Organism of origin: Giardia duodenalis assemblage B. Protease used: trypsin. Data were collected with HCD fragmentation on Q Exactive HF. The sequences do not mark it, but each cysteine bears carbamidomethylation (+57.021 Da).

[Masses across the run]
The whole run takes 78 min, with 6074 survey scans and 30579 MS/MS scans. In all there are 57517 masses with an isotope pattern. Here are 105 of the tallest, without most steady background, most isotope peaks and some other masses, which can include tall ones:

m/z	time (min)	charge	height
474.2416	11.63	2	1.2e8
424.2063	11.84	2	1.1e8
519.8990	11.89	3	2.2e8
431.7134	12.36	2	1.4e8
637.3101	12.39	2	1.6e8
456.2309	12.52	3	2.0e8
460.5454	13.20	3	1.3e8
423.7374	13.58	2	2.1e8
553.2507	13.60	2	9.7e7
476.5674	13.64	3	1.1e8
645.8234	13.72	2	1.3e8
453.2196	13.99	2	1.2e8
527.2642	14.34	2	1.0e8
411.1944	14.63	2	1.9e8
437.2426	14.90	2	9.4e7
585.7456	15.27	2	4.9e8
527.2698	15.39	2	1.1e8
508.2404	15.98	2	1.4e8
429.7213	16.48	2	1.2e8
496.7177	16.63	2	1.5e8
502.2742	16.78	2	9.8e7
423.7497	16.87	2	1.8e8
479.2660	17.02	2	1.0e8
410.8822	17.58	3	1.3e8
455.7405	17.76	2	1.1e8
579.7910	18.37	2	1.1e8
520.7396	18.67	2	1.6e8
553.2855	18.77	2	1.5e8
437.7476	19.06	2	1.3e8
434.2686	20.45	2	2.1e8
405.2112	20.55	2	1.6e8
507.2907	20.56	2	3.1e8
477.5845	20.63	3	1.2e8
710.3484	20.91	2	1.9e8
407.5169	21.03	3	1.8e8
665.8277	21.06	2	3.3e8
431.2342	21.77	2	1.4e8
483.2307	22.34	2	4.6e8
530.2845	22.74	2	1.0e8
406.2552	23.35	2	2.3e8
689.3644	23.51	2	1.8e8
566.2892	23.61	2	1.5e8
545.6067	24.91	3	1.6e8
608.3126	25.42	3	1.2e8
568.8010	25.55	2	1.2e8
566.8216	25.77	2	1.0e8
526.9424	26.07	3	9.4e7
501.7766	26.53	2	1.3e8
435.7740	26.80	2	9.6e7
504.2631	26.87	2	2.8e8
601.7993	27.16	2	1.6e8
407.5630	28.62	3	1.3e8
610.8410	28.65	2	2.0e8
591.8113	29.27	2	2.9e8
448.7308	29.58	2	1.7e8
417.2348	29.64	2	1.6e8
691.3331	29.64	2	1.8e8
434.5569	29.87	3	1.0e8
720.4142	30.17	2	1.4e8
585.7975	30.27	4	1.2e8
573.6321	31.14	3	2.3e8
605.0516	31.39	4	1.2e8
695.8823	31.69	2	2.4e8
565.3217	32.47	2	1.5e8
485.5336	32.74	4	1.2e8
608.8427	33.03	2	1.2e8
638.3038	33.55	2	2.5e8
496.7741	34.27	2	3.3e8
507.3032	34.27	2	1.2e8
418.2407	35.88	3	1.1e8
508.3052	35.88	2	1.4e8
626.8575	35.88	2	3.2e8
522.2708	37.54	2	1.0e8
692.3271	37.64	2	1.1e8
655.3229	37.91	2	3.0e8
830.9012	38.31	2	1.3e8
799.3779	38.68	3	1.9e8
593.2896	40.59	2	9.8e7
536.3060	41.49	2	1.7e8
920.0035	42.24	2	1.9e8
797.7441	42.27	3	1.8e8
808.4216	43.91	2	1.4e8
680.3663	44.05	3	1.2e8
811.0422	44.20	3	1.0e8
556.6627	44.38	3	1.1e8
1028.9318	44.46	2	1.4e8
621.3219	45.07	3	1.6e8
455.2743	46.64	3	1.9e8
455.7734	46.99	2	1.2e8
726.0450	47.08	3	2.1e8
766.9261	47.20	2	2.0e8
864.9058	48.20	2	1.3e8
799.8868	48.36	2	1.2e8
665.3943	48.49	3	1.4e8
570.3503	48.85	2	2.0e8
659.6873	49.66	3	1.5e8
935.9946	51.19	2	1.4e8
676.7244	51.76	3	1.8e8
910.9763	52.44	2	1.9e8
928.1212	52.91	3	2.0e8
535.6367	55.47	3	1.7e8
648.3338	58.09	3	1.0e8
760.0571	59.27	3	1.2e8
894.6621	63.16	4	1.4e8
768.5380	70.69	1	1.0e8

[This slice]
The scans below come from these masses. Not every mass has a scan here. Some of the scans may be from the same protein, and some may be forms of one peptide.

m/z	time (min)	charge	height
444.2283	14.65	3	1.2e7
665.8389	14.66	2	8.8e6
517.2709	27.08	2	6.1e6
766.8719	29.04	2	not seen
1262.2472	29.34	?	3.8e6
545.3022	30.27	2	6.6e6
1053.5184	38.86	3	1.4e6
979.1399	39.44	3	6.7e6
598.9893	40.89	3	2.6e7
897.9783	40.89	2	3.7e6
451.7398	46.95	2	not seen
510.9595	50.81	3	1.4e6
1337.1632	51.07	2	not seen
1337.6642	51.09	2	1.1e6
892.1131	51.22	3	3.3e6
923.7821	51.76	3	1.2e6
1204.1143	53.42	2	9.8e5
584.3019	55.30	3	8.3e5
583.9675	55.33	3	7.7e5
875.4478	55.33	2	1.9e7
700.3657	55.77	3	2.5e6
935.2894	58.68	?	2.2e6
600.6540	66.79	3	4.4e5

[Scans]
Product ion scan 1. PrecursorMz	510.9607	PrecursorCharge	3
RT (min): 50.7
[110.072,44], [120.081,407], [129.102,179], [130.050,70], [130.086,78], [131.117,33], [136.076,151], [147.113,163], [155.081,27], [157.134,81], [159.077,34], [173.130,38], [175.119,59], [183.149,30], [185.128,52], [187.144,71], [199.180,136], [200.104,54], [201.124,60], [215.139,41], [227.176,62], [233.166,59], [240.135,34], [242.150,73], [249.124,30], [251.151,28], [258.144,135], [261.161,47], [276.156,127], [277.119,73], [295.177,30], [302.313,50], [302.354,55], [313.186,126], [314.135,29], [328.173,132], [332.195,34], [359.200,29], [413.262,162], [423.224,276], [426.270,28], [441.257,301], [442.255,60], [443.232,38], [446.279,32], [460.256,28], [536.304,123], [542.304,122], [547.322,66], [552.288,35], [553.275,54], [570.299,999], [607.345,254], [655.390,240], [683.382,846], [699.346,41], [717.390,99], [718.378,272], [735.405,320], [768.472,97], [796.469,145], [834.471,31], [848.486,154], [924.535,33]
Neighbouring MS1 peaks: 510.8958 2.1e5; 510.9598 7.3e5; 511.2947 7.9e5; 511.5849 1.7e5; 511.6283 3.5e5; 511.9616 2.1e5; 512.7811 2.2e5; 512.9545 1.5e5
Sequences that fit:
* RGNLELIQALFEK (confident, 99%)
Ions assigned: 147.113 is y1, 276.156 is y2, 423.224 is y3, 536.304 is y4, 607.345 is y5, 735.405 is y6, 848.486 is y7, 328.173 is b3, 441.257 is b4, 570.299 is b5, 683.382 is b6, 796.469 is b7, 924.535 is b8, 129.102 is y1-18, 130.086 is y1-17, 258.144 is y2-18, 717.390 is y6-18, 718.378 is y6-17, 359.200 is y6-18^2, 552.288 is b5-18, 553.275 is b5-17, 413.262 is a4, 542.304 is a5, 655.390 is a6, 768.472 is a7, 157.134 is internal-AL-28, 185.128 is internal-AL, 199.180 is internal-LI-28, 200.104 is internal-QA, 227.176 is internal-LI, 233.166 is internal-LF-28, 242.150 is internal-IQ, 249.124 is internal-FE-28, 261.161 is internal-LF, 277.119 is internal-FE, 313.186 is internal-IQA, 332.195 is internal-ALF, 426.270 is internal-LIQA, 460.256 is internal-QALF, 120.081 is imm(F)

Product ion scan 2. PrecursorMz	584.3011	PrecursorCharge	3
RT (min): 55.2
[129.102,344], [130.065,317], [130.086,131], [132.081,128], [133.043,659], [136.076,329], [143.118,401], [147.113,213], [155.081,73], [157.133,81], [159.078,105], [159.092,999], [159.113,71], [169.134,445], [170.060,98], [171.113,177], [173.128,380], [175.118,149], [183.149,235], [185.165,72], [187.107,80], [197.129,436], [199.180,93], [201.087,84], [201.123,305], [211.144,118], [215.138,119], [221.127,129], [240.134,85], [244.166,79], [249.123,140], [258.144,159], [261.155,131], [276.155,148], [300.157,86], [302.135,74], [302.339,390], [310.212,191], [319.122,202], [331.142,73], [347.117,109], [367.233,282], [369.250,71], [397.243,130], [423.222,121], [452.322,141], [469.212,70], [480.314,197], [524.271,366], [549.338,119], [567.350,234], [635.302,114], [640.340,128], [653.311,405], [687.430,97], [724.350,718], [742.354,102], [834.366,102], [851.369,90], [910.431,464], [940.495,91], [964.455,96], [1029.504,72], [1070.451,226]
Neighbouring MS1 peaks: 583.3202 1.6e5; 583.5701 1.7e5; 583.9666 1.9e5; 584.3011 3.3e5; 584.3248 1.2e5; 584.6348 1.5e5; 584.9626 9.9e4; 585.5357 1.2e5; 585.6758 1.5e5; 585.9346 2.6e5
Sequences that fit:
* LSPVLGICWAETFEK via the M+1 peak (confident, 99%)
Ions assigned: 147.113 is y1, 276.155 is y2, 423.222 is y3, 524.271 is y4, 653.311 is y5, 724.350 is y6, 910.431 is y7, 1070.451 is y8, 201.123 is b2, 397.243 is b4, 567.350 is b6, 129.102 is y1-18, 130.086 is y1-17, 258.144 is y2-18, 635.302 is y5-18, 549.338 is b6-18, 173.128 is a2, 369.250 is a4, 143.118 is internal-LG-28, 169.134 is internal-PV-28, 171.113 is internal-LG, 197.129 is internal-PV, 201.087 is internal-AE, 221.127 is internal-TF-28, 249.123 is internal-TF, 302.135 is internal-AET, 310.212 is internal-PVL, 319.122 is internal-CW-28, 331.142 is internal-GIC, 347.117 is internal-CW, 367.233 is internal-PVLG, 480.314 is internal-PVLGI, 133.043 is imm(C(cam)), 159.092 is imm(W)

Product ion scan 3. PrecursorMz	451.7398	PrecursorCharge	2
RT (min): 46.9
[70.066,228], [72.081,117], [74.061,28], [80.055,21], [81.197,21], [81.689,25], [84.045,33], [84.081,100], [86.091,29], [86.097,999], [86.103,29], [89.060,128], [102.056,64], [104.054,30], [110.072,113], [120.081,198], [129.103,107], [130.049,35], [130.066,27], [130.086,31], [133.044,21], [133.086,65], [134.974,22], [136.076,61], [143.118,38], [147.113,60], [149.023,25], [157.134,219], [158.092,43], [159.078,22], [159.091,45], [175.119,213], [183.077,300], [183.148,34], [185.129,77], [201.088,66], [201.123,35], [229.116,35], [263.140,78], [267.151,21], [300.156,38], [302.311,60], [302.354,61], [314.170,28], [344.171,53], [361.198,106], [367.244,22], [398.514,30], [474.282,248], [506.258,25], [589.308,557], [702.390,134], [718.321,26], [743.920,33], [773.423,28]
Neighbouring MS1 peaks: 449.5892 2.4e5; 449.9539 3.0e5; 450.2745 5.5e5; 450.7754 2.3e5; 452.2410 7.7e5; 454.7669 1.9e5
Sequences that fit:
* [Acetyl]-SALDLWR (confident, 99%)
Protein: V-type proton ATPase subunit a (QR46_0444, A0A132NZU5)
Ions assigned: 175.119 is y1, 361.198 is y2, 474.282 is y3, 589.308 is y4, 702.390 is y5, 773.423 is y6, 130.049 is b1, 201.088 is b2, 314.170 is b3, 158.092 is y1-17, 344.171 is y2-17, 183.077 is b2-18, 102.056 is a1, 157.134 is internal-AL-28, 185.129 is internal-AL, 201.123 is internal-LD-28, 229.116 is internal-LD, 300.156 is internal-ALD, 86.097 is imm(L/I), 159.091 is imm(W)

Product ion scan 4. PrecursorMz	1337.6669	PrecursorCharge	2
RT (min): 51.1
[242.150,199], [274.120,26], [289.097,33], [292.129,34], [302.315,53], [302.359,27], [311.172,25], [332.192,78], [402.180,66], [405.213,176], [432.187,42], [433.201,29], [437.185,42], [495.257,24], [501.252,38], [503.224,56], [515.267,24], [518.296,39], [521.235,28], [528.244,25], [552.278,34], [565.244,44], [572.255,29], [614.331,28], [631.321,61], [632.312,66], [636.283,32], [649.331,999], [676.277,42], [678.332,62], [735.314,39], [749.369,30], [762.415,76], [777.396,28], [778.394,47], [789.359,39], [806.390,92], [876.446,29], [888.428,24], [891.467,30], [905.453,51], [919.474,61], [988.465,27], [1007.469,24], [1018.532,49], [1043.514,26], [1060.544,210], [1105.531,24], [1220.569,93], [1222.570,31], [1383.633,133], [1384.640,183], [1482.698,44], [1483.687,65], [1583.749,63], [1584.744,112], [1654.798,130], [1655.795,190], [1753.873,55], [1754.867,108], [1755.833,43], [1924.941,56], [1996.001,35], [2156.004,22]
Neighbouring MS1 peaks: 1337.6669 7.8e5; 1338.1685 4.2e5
Sequences that fit:
* IQYLCAGLVATVYCPSNIPGYNAK via the M+2 peak (confident, 99%)
Ions assigned: 332.192 is y3, 495.257 is y4, 552.278 is y5, 649.331 is y6, 762.415 is y7, 876.446 is y8, 1060.544 is y10, 1220.569 is y11, 1383.633 is y12, 1482.698 is y13, 1583.749 is y14, 1654.798 is y15, 1753.873 is y16, 242.150 is b2, 405.213 is b3, 518.296 is b4, 678.332 is b5, 749.369 is b6, 806.390 is b7, 919.474 is b8, 1018.532 is b9, 632.312 is y6-17, 1043.514 is y10-17, 789.359 is b7-17, 778.394 is a7, 274.120 is internal-LC, 289.097 is internal-CAG, 292.129 is internal-QY, 402.180 is internal-LCAG, 432.187 is internal-PGYN, 437.185 is internal-YLC, 503.224 is internal-PGYNA, 565.244 is internal-QYLC, 1384.640 is y12 isotope, 1584.744 is y14 isotope, 1655.795 is y15 isotope, 1754.867 is y16 isotope

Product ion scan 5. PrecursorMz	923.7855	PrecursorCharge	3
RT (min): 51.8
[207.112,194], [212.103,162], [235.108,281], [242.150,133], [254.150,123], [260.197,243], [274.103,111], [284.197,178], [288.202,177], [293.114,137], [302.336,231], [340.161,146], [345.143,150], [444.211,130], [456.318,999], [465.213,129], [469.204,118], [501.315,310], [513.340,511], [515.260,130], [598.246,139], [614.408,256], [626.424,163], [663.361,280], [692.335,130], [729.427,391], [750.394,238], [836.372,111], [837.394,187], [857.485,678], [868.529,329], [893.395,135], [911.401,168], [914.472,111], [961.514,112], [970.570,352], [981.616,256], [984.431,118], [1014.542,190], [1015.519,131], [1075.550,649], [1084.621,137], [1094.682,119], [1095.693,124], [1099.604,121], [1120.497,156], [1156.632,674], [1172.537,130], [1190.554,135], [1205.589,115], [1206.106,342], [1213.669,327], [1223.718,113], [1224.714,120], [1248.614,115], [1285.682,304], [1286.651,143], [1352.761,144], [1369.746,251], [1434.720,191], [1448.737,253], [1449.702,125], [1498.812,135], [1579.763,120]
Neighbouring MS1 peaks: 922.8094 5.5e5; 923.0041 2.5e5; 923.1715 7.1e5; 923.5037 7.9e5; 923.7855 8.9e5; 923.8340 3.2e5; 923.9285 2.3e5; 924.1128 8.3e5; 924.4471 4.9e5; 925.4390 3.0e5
Sequences that fit:
* TGDAVEASTTSVAMYEGEIQDINVLR (fairly confident, 90%)
Ions assigned: 288.202 is y2, 501.315 is y4, 614.408 is y5, 729.427 is y6, 857.485 is y7, 970.570 is y8, 1099.604 is y9, 1156.632 is y10, 1285.682 is y11, 1448.737 is y12, 1579.763 is y13, 1248.614 is y23^2, 274.103 is b3, 345.143 is b4, 444.211 is b5, 1190.554 is b13, 1172.537 is b13-18
Probable second peptide in the scan: VGQAHGISPLDPNQEELLNQLGPVLK [z=3] - 260.197 is y2, 456.318 is y4, 513.340 is y5, 626.424 is y6, 663.361 is b7, 750.394 is b8, 868.529 is y8, 981.616 is y9, 1075.550 is b11, 1286.651 is b13

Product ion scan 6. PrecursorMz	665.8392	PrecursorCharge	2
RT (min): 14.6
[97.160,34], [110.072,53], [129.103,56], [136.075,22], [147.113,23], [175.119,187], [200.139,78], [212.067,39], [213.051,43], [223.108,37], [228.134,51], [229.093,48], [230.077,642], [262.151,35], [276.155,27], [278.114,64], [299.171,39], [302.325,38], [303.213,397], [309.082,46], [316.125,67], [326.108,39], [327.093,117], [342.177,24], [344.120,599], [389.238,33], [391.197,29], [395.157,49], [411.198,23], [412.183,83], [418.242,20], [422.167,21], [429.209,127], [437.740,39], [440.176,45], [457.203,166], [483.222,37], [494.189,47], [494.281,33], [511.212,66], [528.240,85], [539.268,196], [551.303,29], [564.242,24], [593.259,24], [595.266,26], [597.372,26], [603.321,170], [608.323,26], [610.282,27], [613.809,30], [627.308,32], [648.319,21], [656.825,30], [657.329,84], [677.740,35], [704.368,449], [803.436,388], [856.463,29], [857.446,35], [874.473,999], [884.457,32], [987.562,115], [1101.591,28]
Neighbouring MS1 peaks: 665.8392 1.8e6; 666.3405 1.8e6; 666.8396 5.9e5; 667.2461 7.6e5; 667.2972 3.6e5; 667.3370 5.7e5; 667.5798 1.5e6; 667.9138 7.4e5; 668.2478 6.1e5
Sequences that fit:
* DNNLAVTGQDKR (tentative, 50%)
* DNNIAVTGQDKR (tentative, 50%)
Protein: Protein 21.1 (QR46_0672, A0A132NZ59)
Ions assigned, taking the likeliest candidate: 175.119 is y1, 303.213 is y2, 418.242 is y3, 603.321 is y5, 704.368 is y6, 803.436 is y7, 874.473 is y8, 437.740 is y8^2, 987.562 is y9, 494.281 is y9^2, 1101.591 is y10, 551.303 is y10^2, 608.323 is y11^2, 230.077 is b2, 344.120 is b3, 457.203 is b4, 528.240 is b5, 627.308 is b6, 856.463 is y8-18, 857.446 is y8-17, 212.067 is b2-18, 213.051 is b2-17, 326.108 is b3-18, 327.093 is b3-17, 440.176 is b4-17, 511.212 is b5-17, 610.282 is b6-17, 316.125 is a3, 429.209 is a4, 657.329 is prec-17^2, 200.139 is internal-NL-28, 228.134 is internal-NL, 229.093 is internal-NN, 299.171 is internal-NLA, 342.177 is internal-NNL

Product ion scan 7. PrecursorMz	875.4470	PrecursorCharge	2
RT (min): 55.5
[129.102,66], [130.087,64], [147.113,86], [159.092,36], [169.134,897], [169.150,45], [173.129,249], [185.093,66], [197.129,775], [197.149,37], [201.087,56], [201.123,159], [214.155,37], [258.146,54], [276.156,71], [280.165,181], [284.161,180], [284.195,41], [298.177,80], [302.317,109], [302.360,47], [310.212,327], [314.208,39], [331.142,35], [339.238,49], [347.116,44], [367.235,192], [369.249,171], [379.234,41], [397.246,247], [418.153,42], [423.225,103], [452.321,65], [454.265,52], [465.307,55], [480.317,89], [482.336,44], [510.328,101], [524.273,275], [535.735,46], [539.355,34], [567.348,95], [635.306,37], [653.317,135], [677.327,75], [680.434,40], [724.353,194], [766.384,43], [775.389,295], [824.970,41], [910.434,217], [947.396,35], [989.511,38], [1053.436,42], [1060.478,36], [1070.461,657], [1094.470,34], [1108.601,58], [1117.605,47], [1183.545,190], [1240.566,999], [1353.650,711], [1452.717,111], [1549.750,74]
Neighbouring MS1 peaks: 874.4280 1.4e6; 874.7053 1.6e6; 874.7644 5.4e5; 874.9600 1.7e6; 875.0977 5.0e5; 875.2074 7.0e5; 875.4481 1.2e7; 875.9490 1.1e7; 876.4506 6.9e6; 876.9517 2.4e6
Sequences that fit:
* LSPVLGICWAETFEK (confident, 99%)
Ions assigned: 147.113 is y1, 276.156 is y2, 423.225 is y3, 524.273 is y4, 653.317 is y5, 724.353 is y6, 910.434 is y7, 1070.461 is y8, 535.735 is y8^2, 1183.545 is y9, 1240.566 is y10, 1353.650 is y11, 677.327 is y11^2, 1452.717 is y12, 775.389 is y13^2, 201.123 is b2, 298.177 is b3, 397.246 is b4, 510.328 is b5, 567.348 is b6, 680.434 is b7, 129.102 is y1-18, 130.087 is y1-17, 258.146 is y2-18, 635.306 is y5-18, 1053.436 is y8-17, 766.384 is y13-18^2, 280.165 is b3-18, 379.234 is b4-18, 173.129 is a2, 369.249 is a4, 482.336 is a5, 539.355 is a6, 169.134 is internal-PV-28, 185.093 is internal-SP, 197.129 is internal-PV, 201.087 is internal-AE, 284.161 is internal-SPV, 284.195 is internal-LGI, 310.212 is internal-PVL, 331.142 is internal-GIC, 347.116 is internal-CW, 367.235 is internal-PVLG, 418.153 is internal-CWA, 480.317 is internal-PVLGI, 159.092 is imm(W)

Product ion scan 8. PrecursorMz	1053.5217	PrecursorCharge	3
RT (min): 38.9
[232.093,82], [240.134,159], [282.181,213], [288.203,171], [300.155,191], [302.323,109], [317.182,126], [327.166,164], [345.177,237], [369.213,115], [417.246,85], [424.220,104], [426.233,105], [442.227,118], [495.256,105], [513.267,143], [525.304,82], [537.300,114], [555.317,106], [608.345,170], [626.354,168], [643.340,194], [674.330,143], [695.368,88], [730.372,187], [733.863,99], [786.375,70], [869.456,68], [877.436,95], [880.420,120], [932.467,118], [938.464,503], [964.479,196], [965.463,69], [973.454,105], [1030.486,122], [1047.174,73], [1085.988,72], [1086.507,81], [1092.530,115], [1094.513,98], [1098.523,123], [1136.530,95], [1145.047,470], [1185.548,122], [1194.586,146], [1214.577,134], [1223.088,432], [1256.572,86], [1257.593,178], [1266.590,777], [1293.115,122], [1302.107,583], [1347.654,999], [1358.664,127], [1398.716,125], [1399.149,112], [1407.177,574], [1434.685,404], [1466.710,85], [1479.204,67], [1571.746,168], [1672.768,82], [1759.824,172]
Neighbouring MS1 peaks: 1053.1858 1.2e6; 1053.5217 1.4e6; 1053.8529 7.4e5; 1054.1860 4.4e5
Sequences that fit:
* LSGSPLASGVTQNSVSTHSPGTQSFSPEELR via the M+1 peak (confident, 99%)
Ions assigned: 288.203 is y2, 417.246 is y3, 643.340 is y5, 730.372 is y6, 877.436 is y7, 964.479 is y8, 1092.530 is y9, 1347.654 is y12, 674.330 is y12^2, 1434.685 is y13, 1571.746 is y14, 786.375 is y14^2, 1672.768 is y15, 1759.824 is y16, 880.420 is y16^2, 973.454 is y18^2, 1030.486 is y19^2, 1094.513 is y20^2, 1145.047 is y21^2, 1194.586 is y22^2, 1223.088 is y23^2, 1266.590 is y24^2, 1302.107 is y25^2, 1358.664 is y26^2, 1407.177 is y27^2, 1479.204 is y29^2, 345.177 is b4, 442.227 is b5, 555.317 is b6, 626.354 is b7, 869.456 is b10, 1398.716 is b15, 1214.577 is b25^2, 1085.988 is y20-17^2, 1136.530 is y21-17^2, 1185.548 is y22-18^2, 1257.593 is y24-18^2, 1293.115 is y25-18^2, 240.134 is b3-18, 327.166 is b4-18, 424.220 is b5-18, 537.300 is b6-18, 608.345 is b7-18, 695.368 is b8-18, 317.182 is a4, 1047.174 is prec-18^3, 232.093 is internal-SGS, 282.181 is internal-PLA, 369.213 is internal-SPLA, 426.233 is internal-PLASG, 525.304 is internal-PLASGV

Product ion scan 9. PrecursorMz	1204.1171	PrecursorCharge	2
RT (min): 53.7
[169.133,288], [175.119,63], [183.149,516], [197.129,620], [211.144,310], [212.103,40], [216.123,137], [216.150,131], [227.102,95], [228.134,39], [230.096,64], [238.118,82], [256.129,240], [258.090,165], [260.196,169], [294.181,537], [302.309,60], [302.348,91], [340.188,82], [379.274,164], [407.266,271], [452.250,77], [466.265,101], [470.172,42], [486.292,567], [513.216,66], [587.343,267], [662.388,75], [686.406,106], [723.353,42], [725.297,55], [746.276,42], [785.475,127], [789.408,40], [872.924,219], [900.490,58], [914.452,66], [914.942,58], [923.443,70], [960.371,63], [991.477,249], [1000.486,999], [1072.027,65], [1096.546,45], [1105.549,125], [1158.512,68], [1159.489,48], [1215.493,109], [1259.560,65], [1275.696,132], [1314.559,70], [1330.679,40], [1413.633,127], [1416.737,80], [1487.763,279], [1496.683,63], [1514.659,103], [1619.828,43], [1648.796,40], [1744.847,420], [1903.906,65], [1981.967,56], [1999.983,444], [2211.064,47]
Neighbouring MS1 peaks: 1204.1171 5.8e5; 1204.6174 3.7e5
Sequences that fit: unassigned

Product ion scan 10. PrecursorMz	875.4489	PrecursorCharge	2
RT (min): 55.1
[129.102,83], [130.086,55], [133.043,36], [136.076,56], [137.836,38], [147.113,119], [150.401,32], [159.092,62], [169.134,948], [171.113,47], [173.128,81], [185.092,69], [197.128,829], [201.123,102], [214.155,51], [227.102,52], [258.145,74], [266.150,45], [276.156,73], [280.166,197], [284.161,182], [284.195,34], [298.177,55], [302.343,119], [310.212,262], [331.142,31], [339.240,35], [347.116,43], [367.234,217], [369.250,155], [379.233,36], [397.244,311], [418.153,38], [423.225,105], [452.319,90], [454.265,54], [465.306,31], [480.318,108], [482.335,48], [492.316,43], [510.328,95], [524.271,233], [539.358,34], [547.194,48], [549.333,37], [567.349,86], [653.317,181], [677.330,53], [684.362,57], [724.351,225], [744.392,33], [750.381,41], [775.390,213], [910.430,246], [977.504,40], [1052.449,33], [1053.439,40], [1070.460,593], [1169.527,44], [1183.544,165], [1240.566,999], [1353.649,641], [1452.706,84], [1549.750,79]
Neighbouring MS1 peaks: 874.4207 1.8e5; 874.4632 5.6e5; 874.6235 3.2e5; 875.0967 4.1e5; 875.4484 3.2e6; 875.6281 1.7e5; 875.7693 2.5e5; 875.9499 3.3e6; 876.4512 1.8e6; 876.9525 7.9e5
Same precursor as scan 7 and at about the same time. Shared peaks include that scan's y7, y8, y9, y10, y11, y11^2, y12 and y13^2.
Sequences that fit:
* LSPVLGICWAETFEK (confident, 99%)
Ions assigned: 147.113 is y1, 276.156 is y2, 423.225 is y3, 524.271 is y4, 653.317 is y5, 724.351 is y6, 910.430 is y7, 1070.460 is y8, 1183.544 is y9, 1240.566 is y10, 1353.649 is y11, 677.330 is y11^2, 1452.706 is y12, 775.390 is y13^2, 201.123 is b2, 298.177 is b3, 397.244 is b4, 510.328 is b5, 567.349 is b6, 129.102 is y1-18, 130.086 is y1-17, 258.145 is y2-18, 1052.449 is y8-18, 1053.439 is y8-17, 280.166 is b3-18, 379.233 is b4-18, 492.316 is b5-18, 173.128 is a2, 369.250 is a4, 482.335 is a5, 539.358 is a6, 169.134 is internal-PV-28, 171.113 is internal-LG, 185.092 is internal-SP, 197.128 is internal-PV, 266.150 is internal-SPV-18, 284.161 is internal-SPV, 284.195 is internal-LGI, 310.212 is internal-PVL, 331.142 is internal-GIC, 347.116 is internal-CW, 367.234 is internal-PVLG, 418.153 is internal-CWA, 480.318 is internal-PVLGI, 547.194 is internal-CWAE, 133.043 is imm(C(cam)), 159.092 is imm(W)

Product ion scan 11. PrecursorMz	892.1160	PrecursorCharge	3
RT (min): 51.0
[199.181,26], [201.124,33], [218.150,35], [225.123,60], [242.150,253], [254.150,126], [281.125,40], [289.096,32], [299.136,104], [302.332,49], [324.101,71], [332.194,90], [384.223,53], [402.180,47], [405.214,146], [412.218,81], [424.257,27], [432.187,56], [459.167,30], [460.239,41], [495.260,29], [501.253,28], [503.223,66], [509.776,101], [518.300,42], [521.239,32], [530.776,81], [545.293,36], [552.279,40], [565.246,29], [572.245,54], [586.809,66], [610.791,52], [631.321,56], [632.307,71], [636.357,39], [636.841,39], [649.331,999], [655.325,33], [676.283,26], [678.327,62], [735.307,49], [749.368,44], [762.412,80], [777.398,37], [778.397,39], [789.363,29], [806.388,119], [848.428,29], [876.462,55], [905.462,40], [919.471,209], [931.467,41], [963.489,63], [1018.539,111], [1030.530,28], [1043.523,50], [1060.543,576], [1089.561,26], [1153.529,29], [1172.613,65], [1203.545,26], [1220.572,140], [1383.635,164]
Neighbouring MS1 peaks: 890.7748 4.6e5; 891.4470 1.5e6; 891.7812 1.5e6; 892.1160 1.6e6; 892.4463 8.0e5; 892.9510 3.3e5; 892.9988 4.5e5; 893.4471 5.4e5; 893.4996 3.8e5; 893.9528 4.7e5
Sequences that fit:
* IQYLCAGLVATVYCPSNIPGYNAK via the M+2 peak (confident, 99%)
Ions assigned: 218.150 is y2, 332.194 is y3, 495.260 is y4, 552.279 is y5, 649.331 is y6, 762.412 is y7, 876.462 is y8, 963.489 is y9, 1060.543 is y10, 530.776 is y10^2, 1220.572 is y11, 610.791 is y11^2, 1383.635 is y12, 242.150 is b2, 405.214 is b3, 518.300 is b4, 678.327 is b5, 749.368 is b6, 806.388 is b7, 919.471 is b8, 1018.539 is b9, 201.124 is y2-17, 632.307 is y6-17, 1043.523 is y10-17, 1203.545 is y11-17, 225.123 is b2-17, 789.363 is b7-17, 1172.613 is b11-18, 778.397 is a7, 281.125 is internal-PSN-18, 289.096 is internal-CAG, 299.136 is internal-PSN, 324.101 is internal-YC, 402.180 is internal-LCAG, 412.218 is internal-PSNI, 432.187 is internal-PGYN, 459.167 is internal-CPSN, 503.223 is internal-PGYNA, 565.246 is internal-QYLC

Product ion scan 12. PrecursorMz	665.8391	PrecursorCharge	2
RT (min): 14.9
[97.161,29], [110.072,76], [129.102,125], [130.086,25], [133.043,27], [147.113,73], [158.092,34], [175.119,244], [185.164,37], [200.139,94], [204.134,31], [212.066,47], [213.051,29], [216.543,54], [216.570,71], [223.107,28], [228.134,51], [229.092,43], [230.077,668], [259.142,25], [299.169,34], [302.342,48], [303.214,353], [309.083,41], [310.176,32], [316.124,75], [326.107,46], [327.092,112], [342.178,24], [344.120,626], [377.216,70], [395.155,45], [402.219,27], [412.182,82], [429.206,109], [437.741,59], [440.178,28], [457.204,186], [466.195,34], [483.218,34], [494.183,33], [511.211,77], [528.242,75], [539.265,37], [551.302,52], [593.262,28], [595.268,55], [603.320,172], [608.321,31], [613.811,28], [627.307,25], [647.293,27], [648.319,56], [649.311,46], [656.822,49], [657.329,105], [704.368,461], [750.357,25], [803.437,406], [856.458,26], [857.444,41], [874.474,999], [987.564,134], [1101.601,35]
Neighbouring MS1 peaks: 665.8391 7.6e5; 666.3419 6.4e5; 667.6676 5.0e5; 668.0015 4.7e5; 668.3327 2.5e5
Sequences that fit:
* DNNLAVTGQDKR (tentative, 50%)
* DNNIAVTGQDKR (tentative, 50%)
Protein: Protein 21.1 (QR46_0672, A0A132NZ59)
Ions assigned, taking the likeliest candidate: 175.119 is y1, 303.214 is y2, 603.320 is y5, 704.368 is y6, 803.437 is y7, 402.219 is y7^2, 874.474 is y8, 437.741 is y8^2, 987.564 is y9, 1101.601 is y10, 551.302 is y10^2, 608.321 is y11^2, 230.077 is b2, 344.120 is b3, 457.204 is b4, 528.242 is b5, 627.307 is b6, 158.092 is y1-17, 856.458 is y8-18, 857.444 is y8-17, 212.066 is b2-18, 213.051 is b2-17, 326.107 is b3-18, 327.092 is b3-17, 440.178 is b4-17, 511.211 is b5-17, 316.124 is a3, 429.206 is a4, 657.329 is prec-17^2, 200.139 is internal-NL-28, 228.134 is internal-NL, 229.092 is internal-NN, 299.169 is internal-NLA, 342.178 is internal-NNL

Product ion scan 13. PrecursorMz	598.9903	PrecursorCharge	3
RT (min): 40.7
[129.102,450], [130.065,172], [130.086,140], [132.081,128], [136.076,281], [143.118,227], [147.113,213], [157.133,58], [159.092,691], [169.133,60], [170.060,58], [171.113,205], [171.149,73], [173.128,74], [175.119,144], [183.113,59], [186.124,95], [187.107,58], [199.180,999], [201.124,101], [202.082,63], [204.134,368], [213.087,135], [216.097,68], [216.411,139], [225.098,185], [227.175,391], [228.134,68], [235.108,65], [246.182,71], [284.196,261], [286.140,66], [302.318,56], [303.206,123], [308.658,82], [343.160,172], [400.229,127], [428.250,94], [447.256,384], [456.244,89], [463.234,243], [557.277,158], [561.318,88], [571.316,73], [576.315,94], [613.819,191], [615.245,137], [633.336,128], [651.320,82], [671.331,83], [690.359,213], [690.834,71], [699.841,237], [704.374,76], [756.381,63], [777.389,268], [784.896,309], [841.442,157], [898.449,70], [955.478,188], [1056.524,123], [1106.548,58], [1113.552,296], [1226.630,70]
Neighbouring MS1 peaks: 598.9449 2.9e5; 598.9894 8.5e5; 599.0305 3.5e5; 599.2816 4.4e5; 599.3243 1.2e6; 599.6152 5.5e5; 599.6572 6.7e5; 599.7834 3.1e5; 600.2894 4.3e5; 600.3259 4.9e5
Sequences that fit:
* ILGLGDLGTGGHQICVGK (confident, 99%)
Ions assigned: 147.113 is y1, 204.134 is y2, 303.206 is y3, 463.234 is y4, 576.315 is y5, 704.374 is y6, 841.442 is y7, 898.449 is y8, 955.478 is y9, 1056.524 is y10, 1113.552 is y11, 557.277 is y11^2, 1226.630 is y12, 613.819 is y12^2, 671.331 is y13^2, 699.841 is y14^2, 756.381 is y15^2, 784.896 is y16^2, 227.175 is b2, 284.196 is b3, 129.102 is y1-18, 130.086 is y1-17, 186.124 is y2-18, 187.107 is y2-17, 690.834 is y14-18^2, 199.180 is a2, 143.118 is internal-LG-28, 171.113 is internal-LG, 216.097 is internal-GTG, 228.134 is internal-GLG, 286.140 is internal-LGD, 343.160 is internal-GLGD

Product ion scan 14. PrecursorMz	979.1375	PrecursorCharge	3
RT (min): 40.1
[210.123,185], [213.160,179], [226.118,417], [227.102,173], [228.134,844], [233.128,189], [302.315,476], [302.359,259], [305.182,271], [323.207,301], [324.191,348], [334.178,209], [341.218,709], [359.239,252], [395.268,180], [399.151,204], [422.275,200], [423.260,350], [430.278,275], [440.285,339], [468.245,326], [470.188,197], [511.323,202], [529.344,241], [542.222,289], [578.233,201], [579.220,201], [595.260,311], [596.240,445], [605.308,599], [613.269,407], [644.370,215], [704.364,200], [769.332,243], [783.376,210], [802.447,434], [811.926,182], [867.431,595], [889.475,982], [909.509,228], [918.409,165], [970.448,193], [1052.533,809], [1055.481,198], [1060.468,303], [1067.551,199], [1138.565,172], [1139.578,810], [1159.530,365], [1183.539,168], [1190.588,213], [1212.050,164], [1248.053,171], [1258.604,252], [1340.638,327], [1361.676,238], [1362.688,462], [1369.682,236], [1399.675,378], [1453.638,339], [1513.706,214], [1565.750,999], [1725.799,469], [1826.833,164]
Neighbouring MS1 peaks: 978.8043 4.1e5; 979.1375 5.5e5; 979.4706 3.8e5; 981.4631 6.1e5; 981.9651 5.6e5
Sequences that fit:
* QVLVAGPEDAEVCPQSDATVYVHYTGK via the M+2 peak (confident, 99%)
Ions assigned: 305.182 is y3, 468.245 is y4, 605.308 is y5, 704.364 is y6, 867.431 is y7, 1067.551 is y9, 1340.638 is y12, 1565.750 is y14, 783.376 is y14^2, 1725.799 is y15, 1183.539 is y21^2, 1212.050 is y22^2, 228.134 is b2, 341.218 is b3, 440.285 is b4, 511.323 is b5, 210.123 is b2-18, 323.207 is b3-18, 324.191 is b3-17, 422.275 is b4-18, 423.260 is b4-17, 1190.588 is b12-18, 226.118 is internal-AGP, 399.151 is internal-GPED

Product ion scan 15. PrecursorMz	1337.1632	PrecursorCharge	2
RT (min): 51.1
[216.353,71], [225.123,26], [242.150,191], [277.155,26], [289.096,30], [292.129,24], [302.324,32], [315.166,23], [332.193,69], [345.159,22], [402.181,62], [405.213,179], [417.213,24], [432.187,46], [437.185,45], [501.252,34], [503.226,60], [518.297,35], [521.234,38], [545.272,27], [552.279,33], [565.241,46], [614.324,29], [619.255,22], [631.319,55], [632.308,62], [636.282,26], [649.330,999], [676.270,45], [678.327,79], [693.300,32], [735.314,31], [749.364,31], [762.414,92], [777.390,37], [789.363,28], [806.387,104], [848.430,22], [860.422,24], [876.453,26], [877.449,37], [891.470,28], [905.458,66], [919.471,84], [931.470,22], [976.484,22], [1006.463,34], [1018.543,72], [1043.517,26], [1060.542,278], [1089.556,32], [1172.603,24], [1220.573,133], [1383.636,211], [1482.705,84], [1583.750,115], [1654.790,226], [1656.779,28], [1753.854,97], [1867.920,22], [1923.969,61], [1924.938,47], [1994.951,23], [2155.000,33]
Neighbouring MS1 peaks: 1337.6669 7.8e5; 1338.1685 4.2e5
Sequences that fit:
* IQYLCAGLVATVYCPSNIPGYNAK via the M+1 peak (confident, 99%)
Ions assigned: 332.193 is y3, 552.279 is y5, 649.330 is y6, 762.414 is y7, 876.453 is y8, 1060.542 is y10, 1220.573 is y11, 1383.636 is y12, 1482.705 is y13, 1583.750 is y14, 1654.790 is y15, 1753.854 is y16, 1923.969 is y18, 242.150 is b2, 405.213 is b3, 518.297 is b4, 678.327 is b5, 749.364 is b6, 806.387 is b7, 919.471 is b8, 1018.543 is b9, 315.166 is y3-17, 632.308 is y6-17, 1043.517 is y10-17, 225.123 is b2-17, 789.363 is b7-17, 1172.603 is b11-18, 891.470 is a8, 277.155 is internal-YL, 289.096 is internal-CAG, 292.129 is internal-QY, 345.159 is internal-LCA, 402.181 is internal-LCAG, 432.187 is internal-PGYN, 437.185 is internal-YLC, 503.226 is internal-PGYNA, 565.241 is internal-QYLC, 877.449 is y8 isotope

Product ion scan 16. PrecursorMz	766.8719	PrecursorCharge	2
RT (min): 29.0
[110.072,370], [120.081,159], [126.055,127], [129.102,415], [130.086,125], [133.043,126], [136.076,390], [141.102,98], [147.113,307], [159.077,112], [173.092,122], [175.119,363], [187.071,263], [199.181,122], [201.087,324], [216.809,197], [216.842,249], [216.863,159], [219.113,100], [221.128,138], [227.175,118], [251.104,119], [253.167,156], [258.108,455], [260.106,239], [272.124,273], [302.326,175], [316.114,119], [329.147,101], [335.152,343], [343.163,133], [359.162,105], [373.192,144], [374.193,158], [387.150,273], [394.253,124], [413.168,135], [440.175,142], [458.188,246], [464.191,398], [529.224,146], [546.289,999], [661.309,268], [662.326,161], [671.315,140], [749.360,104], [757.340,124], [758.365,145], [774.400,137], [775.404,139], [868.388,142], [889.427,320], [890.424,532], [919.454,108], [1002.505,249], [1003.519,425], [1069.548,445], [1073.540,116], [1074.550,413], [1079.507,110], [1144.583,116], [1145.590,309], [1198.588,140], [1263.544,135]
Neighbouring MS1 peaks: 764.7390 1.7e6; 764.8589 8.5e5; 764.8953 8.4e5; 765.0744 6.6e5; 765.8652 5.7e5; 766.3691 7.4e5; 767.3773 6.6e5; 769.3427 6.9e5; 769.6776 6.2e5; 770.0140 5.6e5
Sequences that fit:
* LRELAEELDECR (fairly confident, 90%)
Ions assigned: 175.119 is y1, 335.152 is y2, 464.191 is y3, 1263.544 is y10, 1069.548 is b9, 1198.588 is b10, 253.167 is b2-17, 758.365 is prec-17^2, 133.043 is imm(C(cam))
Probable second peptide in the scan: ADAEAAIDIDPNSTK [z=2] - 147.113 is y1, 187.071 is b2, 258.108 is b3, 387.150 is b4, 458.188 is b5, 529.224 is b6, 546.289 is y5, 661.309 is y6, 774.400 is y7, 889.427 is y8, 1002.505 is y9, 1073.540 is y10, 1144.583 is y11

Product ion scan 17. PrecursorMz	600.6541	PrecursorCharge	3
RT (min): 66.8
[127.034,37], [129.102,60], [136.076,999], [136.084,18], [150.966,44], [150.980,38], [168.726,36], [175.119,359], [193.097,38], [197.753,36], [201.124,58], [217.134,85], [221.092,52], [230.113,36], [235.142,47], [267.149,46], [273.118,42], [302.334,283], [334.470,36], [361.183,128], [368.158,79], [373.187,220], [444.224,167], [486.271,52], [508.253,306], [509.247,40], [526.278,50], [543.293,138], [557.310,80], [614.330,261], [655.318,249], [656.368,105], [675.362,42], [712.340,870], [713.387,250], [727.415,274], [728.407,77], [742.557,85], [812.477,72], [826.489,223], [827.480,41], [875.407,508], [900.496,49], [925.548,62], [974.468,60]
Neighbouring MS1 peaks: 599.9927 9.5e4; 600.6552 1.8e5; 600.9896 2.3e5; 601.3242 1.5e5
Sequences that fit:
* IPFQAVAVVYGFFADR (confident, 99%)
Ions assigned: 175.119 is y1, 361.183 is y3, 508.253 is y4, 655.318 is y5, 712.340 is y6, 875.407 is y7, 974.468 is y8, 486.271 is b4, 557.310 is b5, 656.368 is b6, 727.415 is b7, 826.489 is b8, 925.548 is b9, 273.118 is y2-17, 193.097 is internal-YG-28, 221.092 is internal-YG, 368.158 is internal-YGF, 373.187 is internal-PFQ, 444.224 is internal-PFQA, 543.293 is internal-PFQAV, 614.330 is internal-PFQAVA, 136.076 is imm(Y)

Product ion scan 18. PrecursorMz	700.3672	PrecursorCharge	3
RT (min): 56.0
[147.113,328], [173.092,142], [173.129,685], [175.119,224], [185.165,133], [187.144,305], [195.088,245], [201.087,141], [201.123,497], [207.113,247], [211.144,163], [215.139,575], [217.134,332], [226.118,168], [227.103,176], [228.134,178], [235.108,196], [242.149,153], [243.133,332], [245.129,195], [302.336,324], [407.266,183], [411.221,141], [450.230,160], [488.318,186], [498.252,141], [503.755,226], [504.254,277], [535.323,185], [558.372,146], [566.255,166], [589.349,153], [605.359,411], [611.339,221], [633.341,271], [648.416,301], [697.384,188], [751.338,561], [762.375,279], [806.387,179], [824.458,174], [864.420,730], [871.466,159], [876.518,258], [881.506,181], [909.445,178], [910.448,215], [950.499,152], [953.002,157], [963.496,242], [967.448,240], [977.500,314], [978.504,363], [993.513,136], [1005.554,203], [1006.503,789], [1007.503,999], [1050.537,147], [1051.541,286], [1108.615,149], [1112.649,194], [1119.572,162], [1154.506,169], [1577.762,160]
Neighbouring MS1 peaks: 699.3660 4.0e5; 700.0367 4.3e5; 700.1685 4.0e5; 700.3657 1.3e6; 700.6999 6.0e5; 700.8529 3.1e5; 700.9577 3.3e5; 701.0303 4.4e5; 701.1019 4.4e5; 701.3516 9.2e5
Sequences that fit:
* ITGLHPDTQMEDIIQFLK (confident, 99%)
Ions assigned: 147.113 is y1, 407.266 is y3, 535.323 is y4, 648.416 is y5, 876.518 is y7, 1005.554 is y8, 1577.762 is y13, 993.513 is y17^2, 215.139 is b2, 963.496 is b9, 1119.572 is y9-17, 187.144 is a2
Probable second peptide in the scan: GHEEIANLLLPFEGGMQLK [z=3] - 195.088 is b2, 566.255 is b5, 633.341 is y6, 751.338 is b7, 864.420 is b8, 909.445 is y8, 977.500 is b9, 1006.503 is y9

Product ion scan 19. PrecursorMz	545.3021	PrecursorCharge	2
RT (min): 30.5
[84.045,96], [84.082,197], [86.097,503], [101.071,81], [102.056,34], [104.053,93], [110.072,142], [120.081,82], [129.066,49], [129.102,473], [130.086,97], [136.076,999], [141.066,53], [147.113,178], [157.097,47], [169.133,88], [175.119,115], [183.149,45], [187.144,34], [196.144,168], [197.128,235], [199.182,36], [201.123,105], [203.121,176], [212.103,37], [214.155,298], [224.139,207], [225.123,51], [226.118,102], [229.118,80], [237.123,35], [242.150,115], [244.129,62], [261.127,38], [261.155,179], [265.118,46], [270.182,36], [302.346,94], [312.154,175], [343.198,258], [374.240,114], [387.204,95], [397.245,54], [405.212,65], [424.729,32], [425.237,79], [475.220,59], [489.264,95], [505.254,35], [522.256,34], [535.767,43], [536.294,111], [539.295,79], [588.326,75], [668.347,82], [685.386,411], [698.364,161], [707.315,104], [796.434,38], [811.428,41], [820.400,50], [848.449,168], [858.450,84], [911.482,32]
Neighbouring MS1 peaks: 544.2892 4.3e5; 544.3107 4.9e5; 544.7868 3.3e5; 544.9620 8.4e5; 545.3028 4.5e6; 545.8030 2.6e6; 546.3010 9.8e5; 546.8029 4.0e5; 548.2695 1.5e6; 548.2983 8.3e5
Sequences that fit:
* QLYPVDINK (confident, 99%)
Protein: Protein 21.1 (QR46_0672, A0A132NZ59)
Ions assigned: 147.113 is y1, 261.155 is y2, 374.240 is y3, 489.264 is y4, 588.326 is y5, 685.386 is y6, 343.198 is y6^2, 848.449 is y7, 424.729 is y7^2, 242.150 is b2, 405.212 is b3, 129.102 is y1-18, 130.086 is y1-17, 244.129 is y2-17, 224.139 is b2-18, 225.123 is b2-17, 387.204 is b3-18, 811.428 is b7-18, 101.071 is a1, 214.155 is a2, 536.294 is prec-18^2, 169.133 is internal-PV-28, 197.128 is internal-PV, 201.123 is internal-DI-28, 229.118 is internal-DI, 312.154 is internal-PVD, 425.237 is internal-PVDI, 475.220 is internal-YPVD, 84.045 is imm(Q-17), 84.082 is imm(K-17), 86.097 is imm(L/I), 136.076 is imm(Y)

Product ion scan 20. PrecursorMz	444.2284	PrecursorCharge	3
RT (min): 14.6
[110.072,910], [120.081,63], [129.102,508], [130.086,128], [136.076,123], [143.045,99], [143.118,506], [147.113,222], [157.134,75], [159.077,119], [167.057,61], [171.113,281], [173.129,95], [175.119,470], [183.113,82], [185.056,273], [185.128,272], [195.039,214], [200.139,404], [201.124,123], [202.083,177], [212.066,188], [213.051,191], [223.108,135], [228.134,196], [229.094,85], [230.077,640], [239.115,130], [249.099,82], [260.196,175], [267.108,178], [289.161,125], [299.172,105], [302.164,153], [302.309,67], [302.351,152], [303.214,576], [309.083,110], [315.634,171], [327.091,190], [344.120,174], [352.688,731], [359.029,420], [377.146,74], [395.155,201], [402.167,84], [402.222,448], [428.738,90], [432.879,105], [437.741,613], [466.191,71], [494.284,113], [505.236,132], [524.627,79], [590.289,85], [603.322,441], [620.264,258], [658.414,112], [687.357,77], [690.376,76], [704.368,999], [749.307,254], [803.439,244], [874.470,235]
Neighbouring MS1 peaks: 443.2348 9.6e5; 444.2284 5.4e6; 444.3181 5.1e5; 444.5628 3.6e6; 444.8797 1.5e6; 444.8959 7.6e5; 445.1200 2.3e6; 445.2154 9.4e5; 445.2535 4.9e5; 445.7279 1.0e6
Sequences that fit:
* DNNLAVTGQDKR (tentative, 50%)
* DNNIAVTGQDKR (tentative, 50%)
Protein: Protein 21.1 (QR46_0672, A0A132NZ59)
Ions assigned, taking the likeliest candidate: 175.119 is y1, 303.214 is y2, 603.322 is y5, 302.164 is y5^2, 704.368 is y6, 352.688 is y6^2, 803.439 is y7, 402.222 is y7^2, 874.470 is y8, 437.741 is y8^2, 494.284 is y9^2, 230.077 is b2, 344.120 is b3, 428.738 is y8-18^2, 212.066 is b2-18, 213.051 is b2-17, 327.091 is b3-17, 202.083 is a2, 143.118 is internal-AV-28, 157.134 is internal-LA-28, 159.077 is internal-TG, 171.113 is internal-AV, 173.129 is internal-VT-28, 183.113 is internal-VT-18, 185.128 is internal-LA, 200.139 is internal-NL-28, 201.124 is internal-VT, 228.134 is internal-NL, 229.094 is internal-NN, 299.172 is internal-NLA

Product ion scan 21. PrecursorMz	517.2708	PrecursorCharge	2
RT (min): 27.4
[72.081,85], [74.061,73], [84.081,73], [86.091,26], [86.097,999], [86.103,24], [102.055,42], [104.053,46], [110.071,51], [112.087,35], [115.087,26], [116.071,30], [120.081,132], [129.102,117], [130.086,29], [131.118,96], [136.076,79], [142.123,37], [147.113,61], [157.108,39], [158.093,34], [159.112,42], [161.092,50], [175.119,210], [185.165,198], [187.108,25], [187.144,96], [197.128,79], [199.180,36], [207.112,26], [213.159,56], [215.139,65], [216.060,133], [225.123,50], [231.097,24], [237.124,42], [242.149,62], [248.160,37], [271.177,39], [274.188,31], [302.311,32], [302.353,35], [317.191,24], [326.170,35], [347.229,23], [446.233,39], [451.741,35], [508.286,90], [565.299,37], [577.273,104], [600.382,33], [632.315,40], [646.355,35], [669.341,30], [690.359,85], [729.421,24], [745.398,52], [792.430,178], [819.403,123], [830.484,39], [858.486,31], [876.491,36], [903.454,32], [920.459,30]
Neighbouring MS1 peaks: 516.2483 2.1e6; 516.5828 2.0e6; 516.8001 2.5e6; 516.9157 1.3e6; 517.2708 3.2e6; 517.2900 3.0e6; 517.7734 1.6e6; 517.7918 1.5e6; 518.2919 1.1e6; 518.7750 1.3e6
Sequences that fit:
* LTELMEAAR (confident, 99%)
Protein: Protein 21.1 (QR46_0672, A0A132NZ59)
Ions assigned: 175.119 is y1, 317.191 is y3, 446.233 is y4, 577.273 is y5, 690.359 is y6, 819.403 is y7, 920.459 is y8, 215.139 is b2, 157.108 is y1-18, 158.093 is y1-17, 197.128 is b2-18, 326.170 is b3-18, 187.144 is a2, 231.097 is internal-TE, 74.061 is imm(T), 86.097 is imm(L/I), 102.055 is imm(E), 104.053 is imm(M), 112.087 is imm(R-17)
Probable second peptide in the scan: RFEGAALLR [z=2] - 600.382 is y6, 632.315 is b6, 729.421 is y7, 745.398 is b7, 858.486 is b8, 876.491 is y8

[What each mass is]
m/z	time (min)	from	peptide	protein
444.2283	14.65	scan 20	DNNLAVTGQDKR (I or L uncertain)	Protein 21.1 (A0A132NZ59)
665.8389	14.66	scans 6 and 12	DNNLAVTGQDKR (I or L uncertain)	Protein 21.1 (A0A132NZ59)
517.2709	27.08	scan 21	LTELMEAAR	Protein 21.1 (A0A132NZ59)
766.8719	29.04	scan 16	LRELAEELDECR	-
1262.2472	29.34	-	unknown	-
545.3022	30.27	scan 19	QLYPVDINK	Protein 21.1 (A0A132NZ59)
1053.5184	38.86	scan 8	LSGSPLASGVTQNSVSTHSPGTQSFSPEELR via the M+1 peak	-
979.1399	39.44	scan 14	QVLVAGPEDAEVCPQSDATVYVHYTGK via the M+2 peak	-
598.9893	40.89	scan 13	ILGLGDLGTGGHQICVGK	-
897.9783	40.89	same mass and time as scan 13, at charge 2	ILGLGDLGTGGHQICVGK	-
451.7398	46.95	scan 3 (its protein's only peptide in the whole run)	[Acetyl]-SALDLWR	V-type proton ATPase subunit a (A0A132NZU5) (rests on one peptide)
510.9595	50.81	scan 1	RGNLELIQALFEK	-
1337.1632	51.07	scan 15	IQYLCAGLVATVYCPSNIPGYNAK via the M+1 peak	-
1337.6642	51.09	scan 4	IQYLCAGLVATVYCPSNIPGYNAK via the M+2 peak	-
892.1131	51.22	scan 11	IQYLCAGLVATVYCPSNIPGYNAK via the M+2 peak	-
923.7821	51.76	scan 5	TGDAVEASTTSVAMYEGEIQDINVLR	-
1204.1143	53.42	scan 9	unknown	-
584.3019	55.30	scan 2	LSPVLGICWAETFEK via the M+1 peak	-
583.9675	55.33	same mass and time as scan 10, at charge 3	LSPVLGICWAETFEK	-
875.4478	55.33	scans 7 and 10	LSPVLGICWAETFEK	-
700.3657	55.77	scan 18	ITGLHPDTQMEDIIQFLK	-
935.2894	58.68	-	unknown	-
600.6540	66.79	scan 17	IPFQAVAVVYGFFADR	-

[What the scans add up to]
- Scans 6, 12, 19, 20 and 21: 3 peptides of Protein 21.1 (QR46_0672, A0A132NZ59). These scans cover residues 606-614, 741-752 and 756-764 of its 937 residues.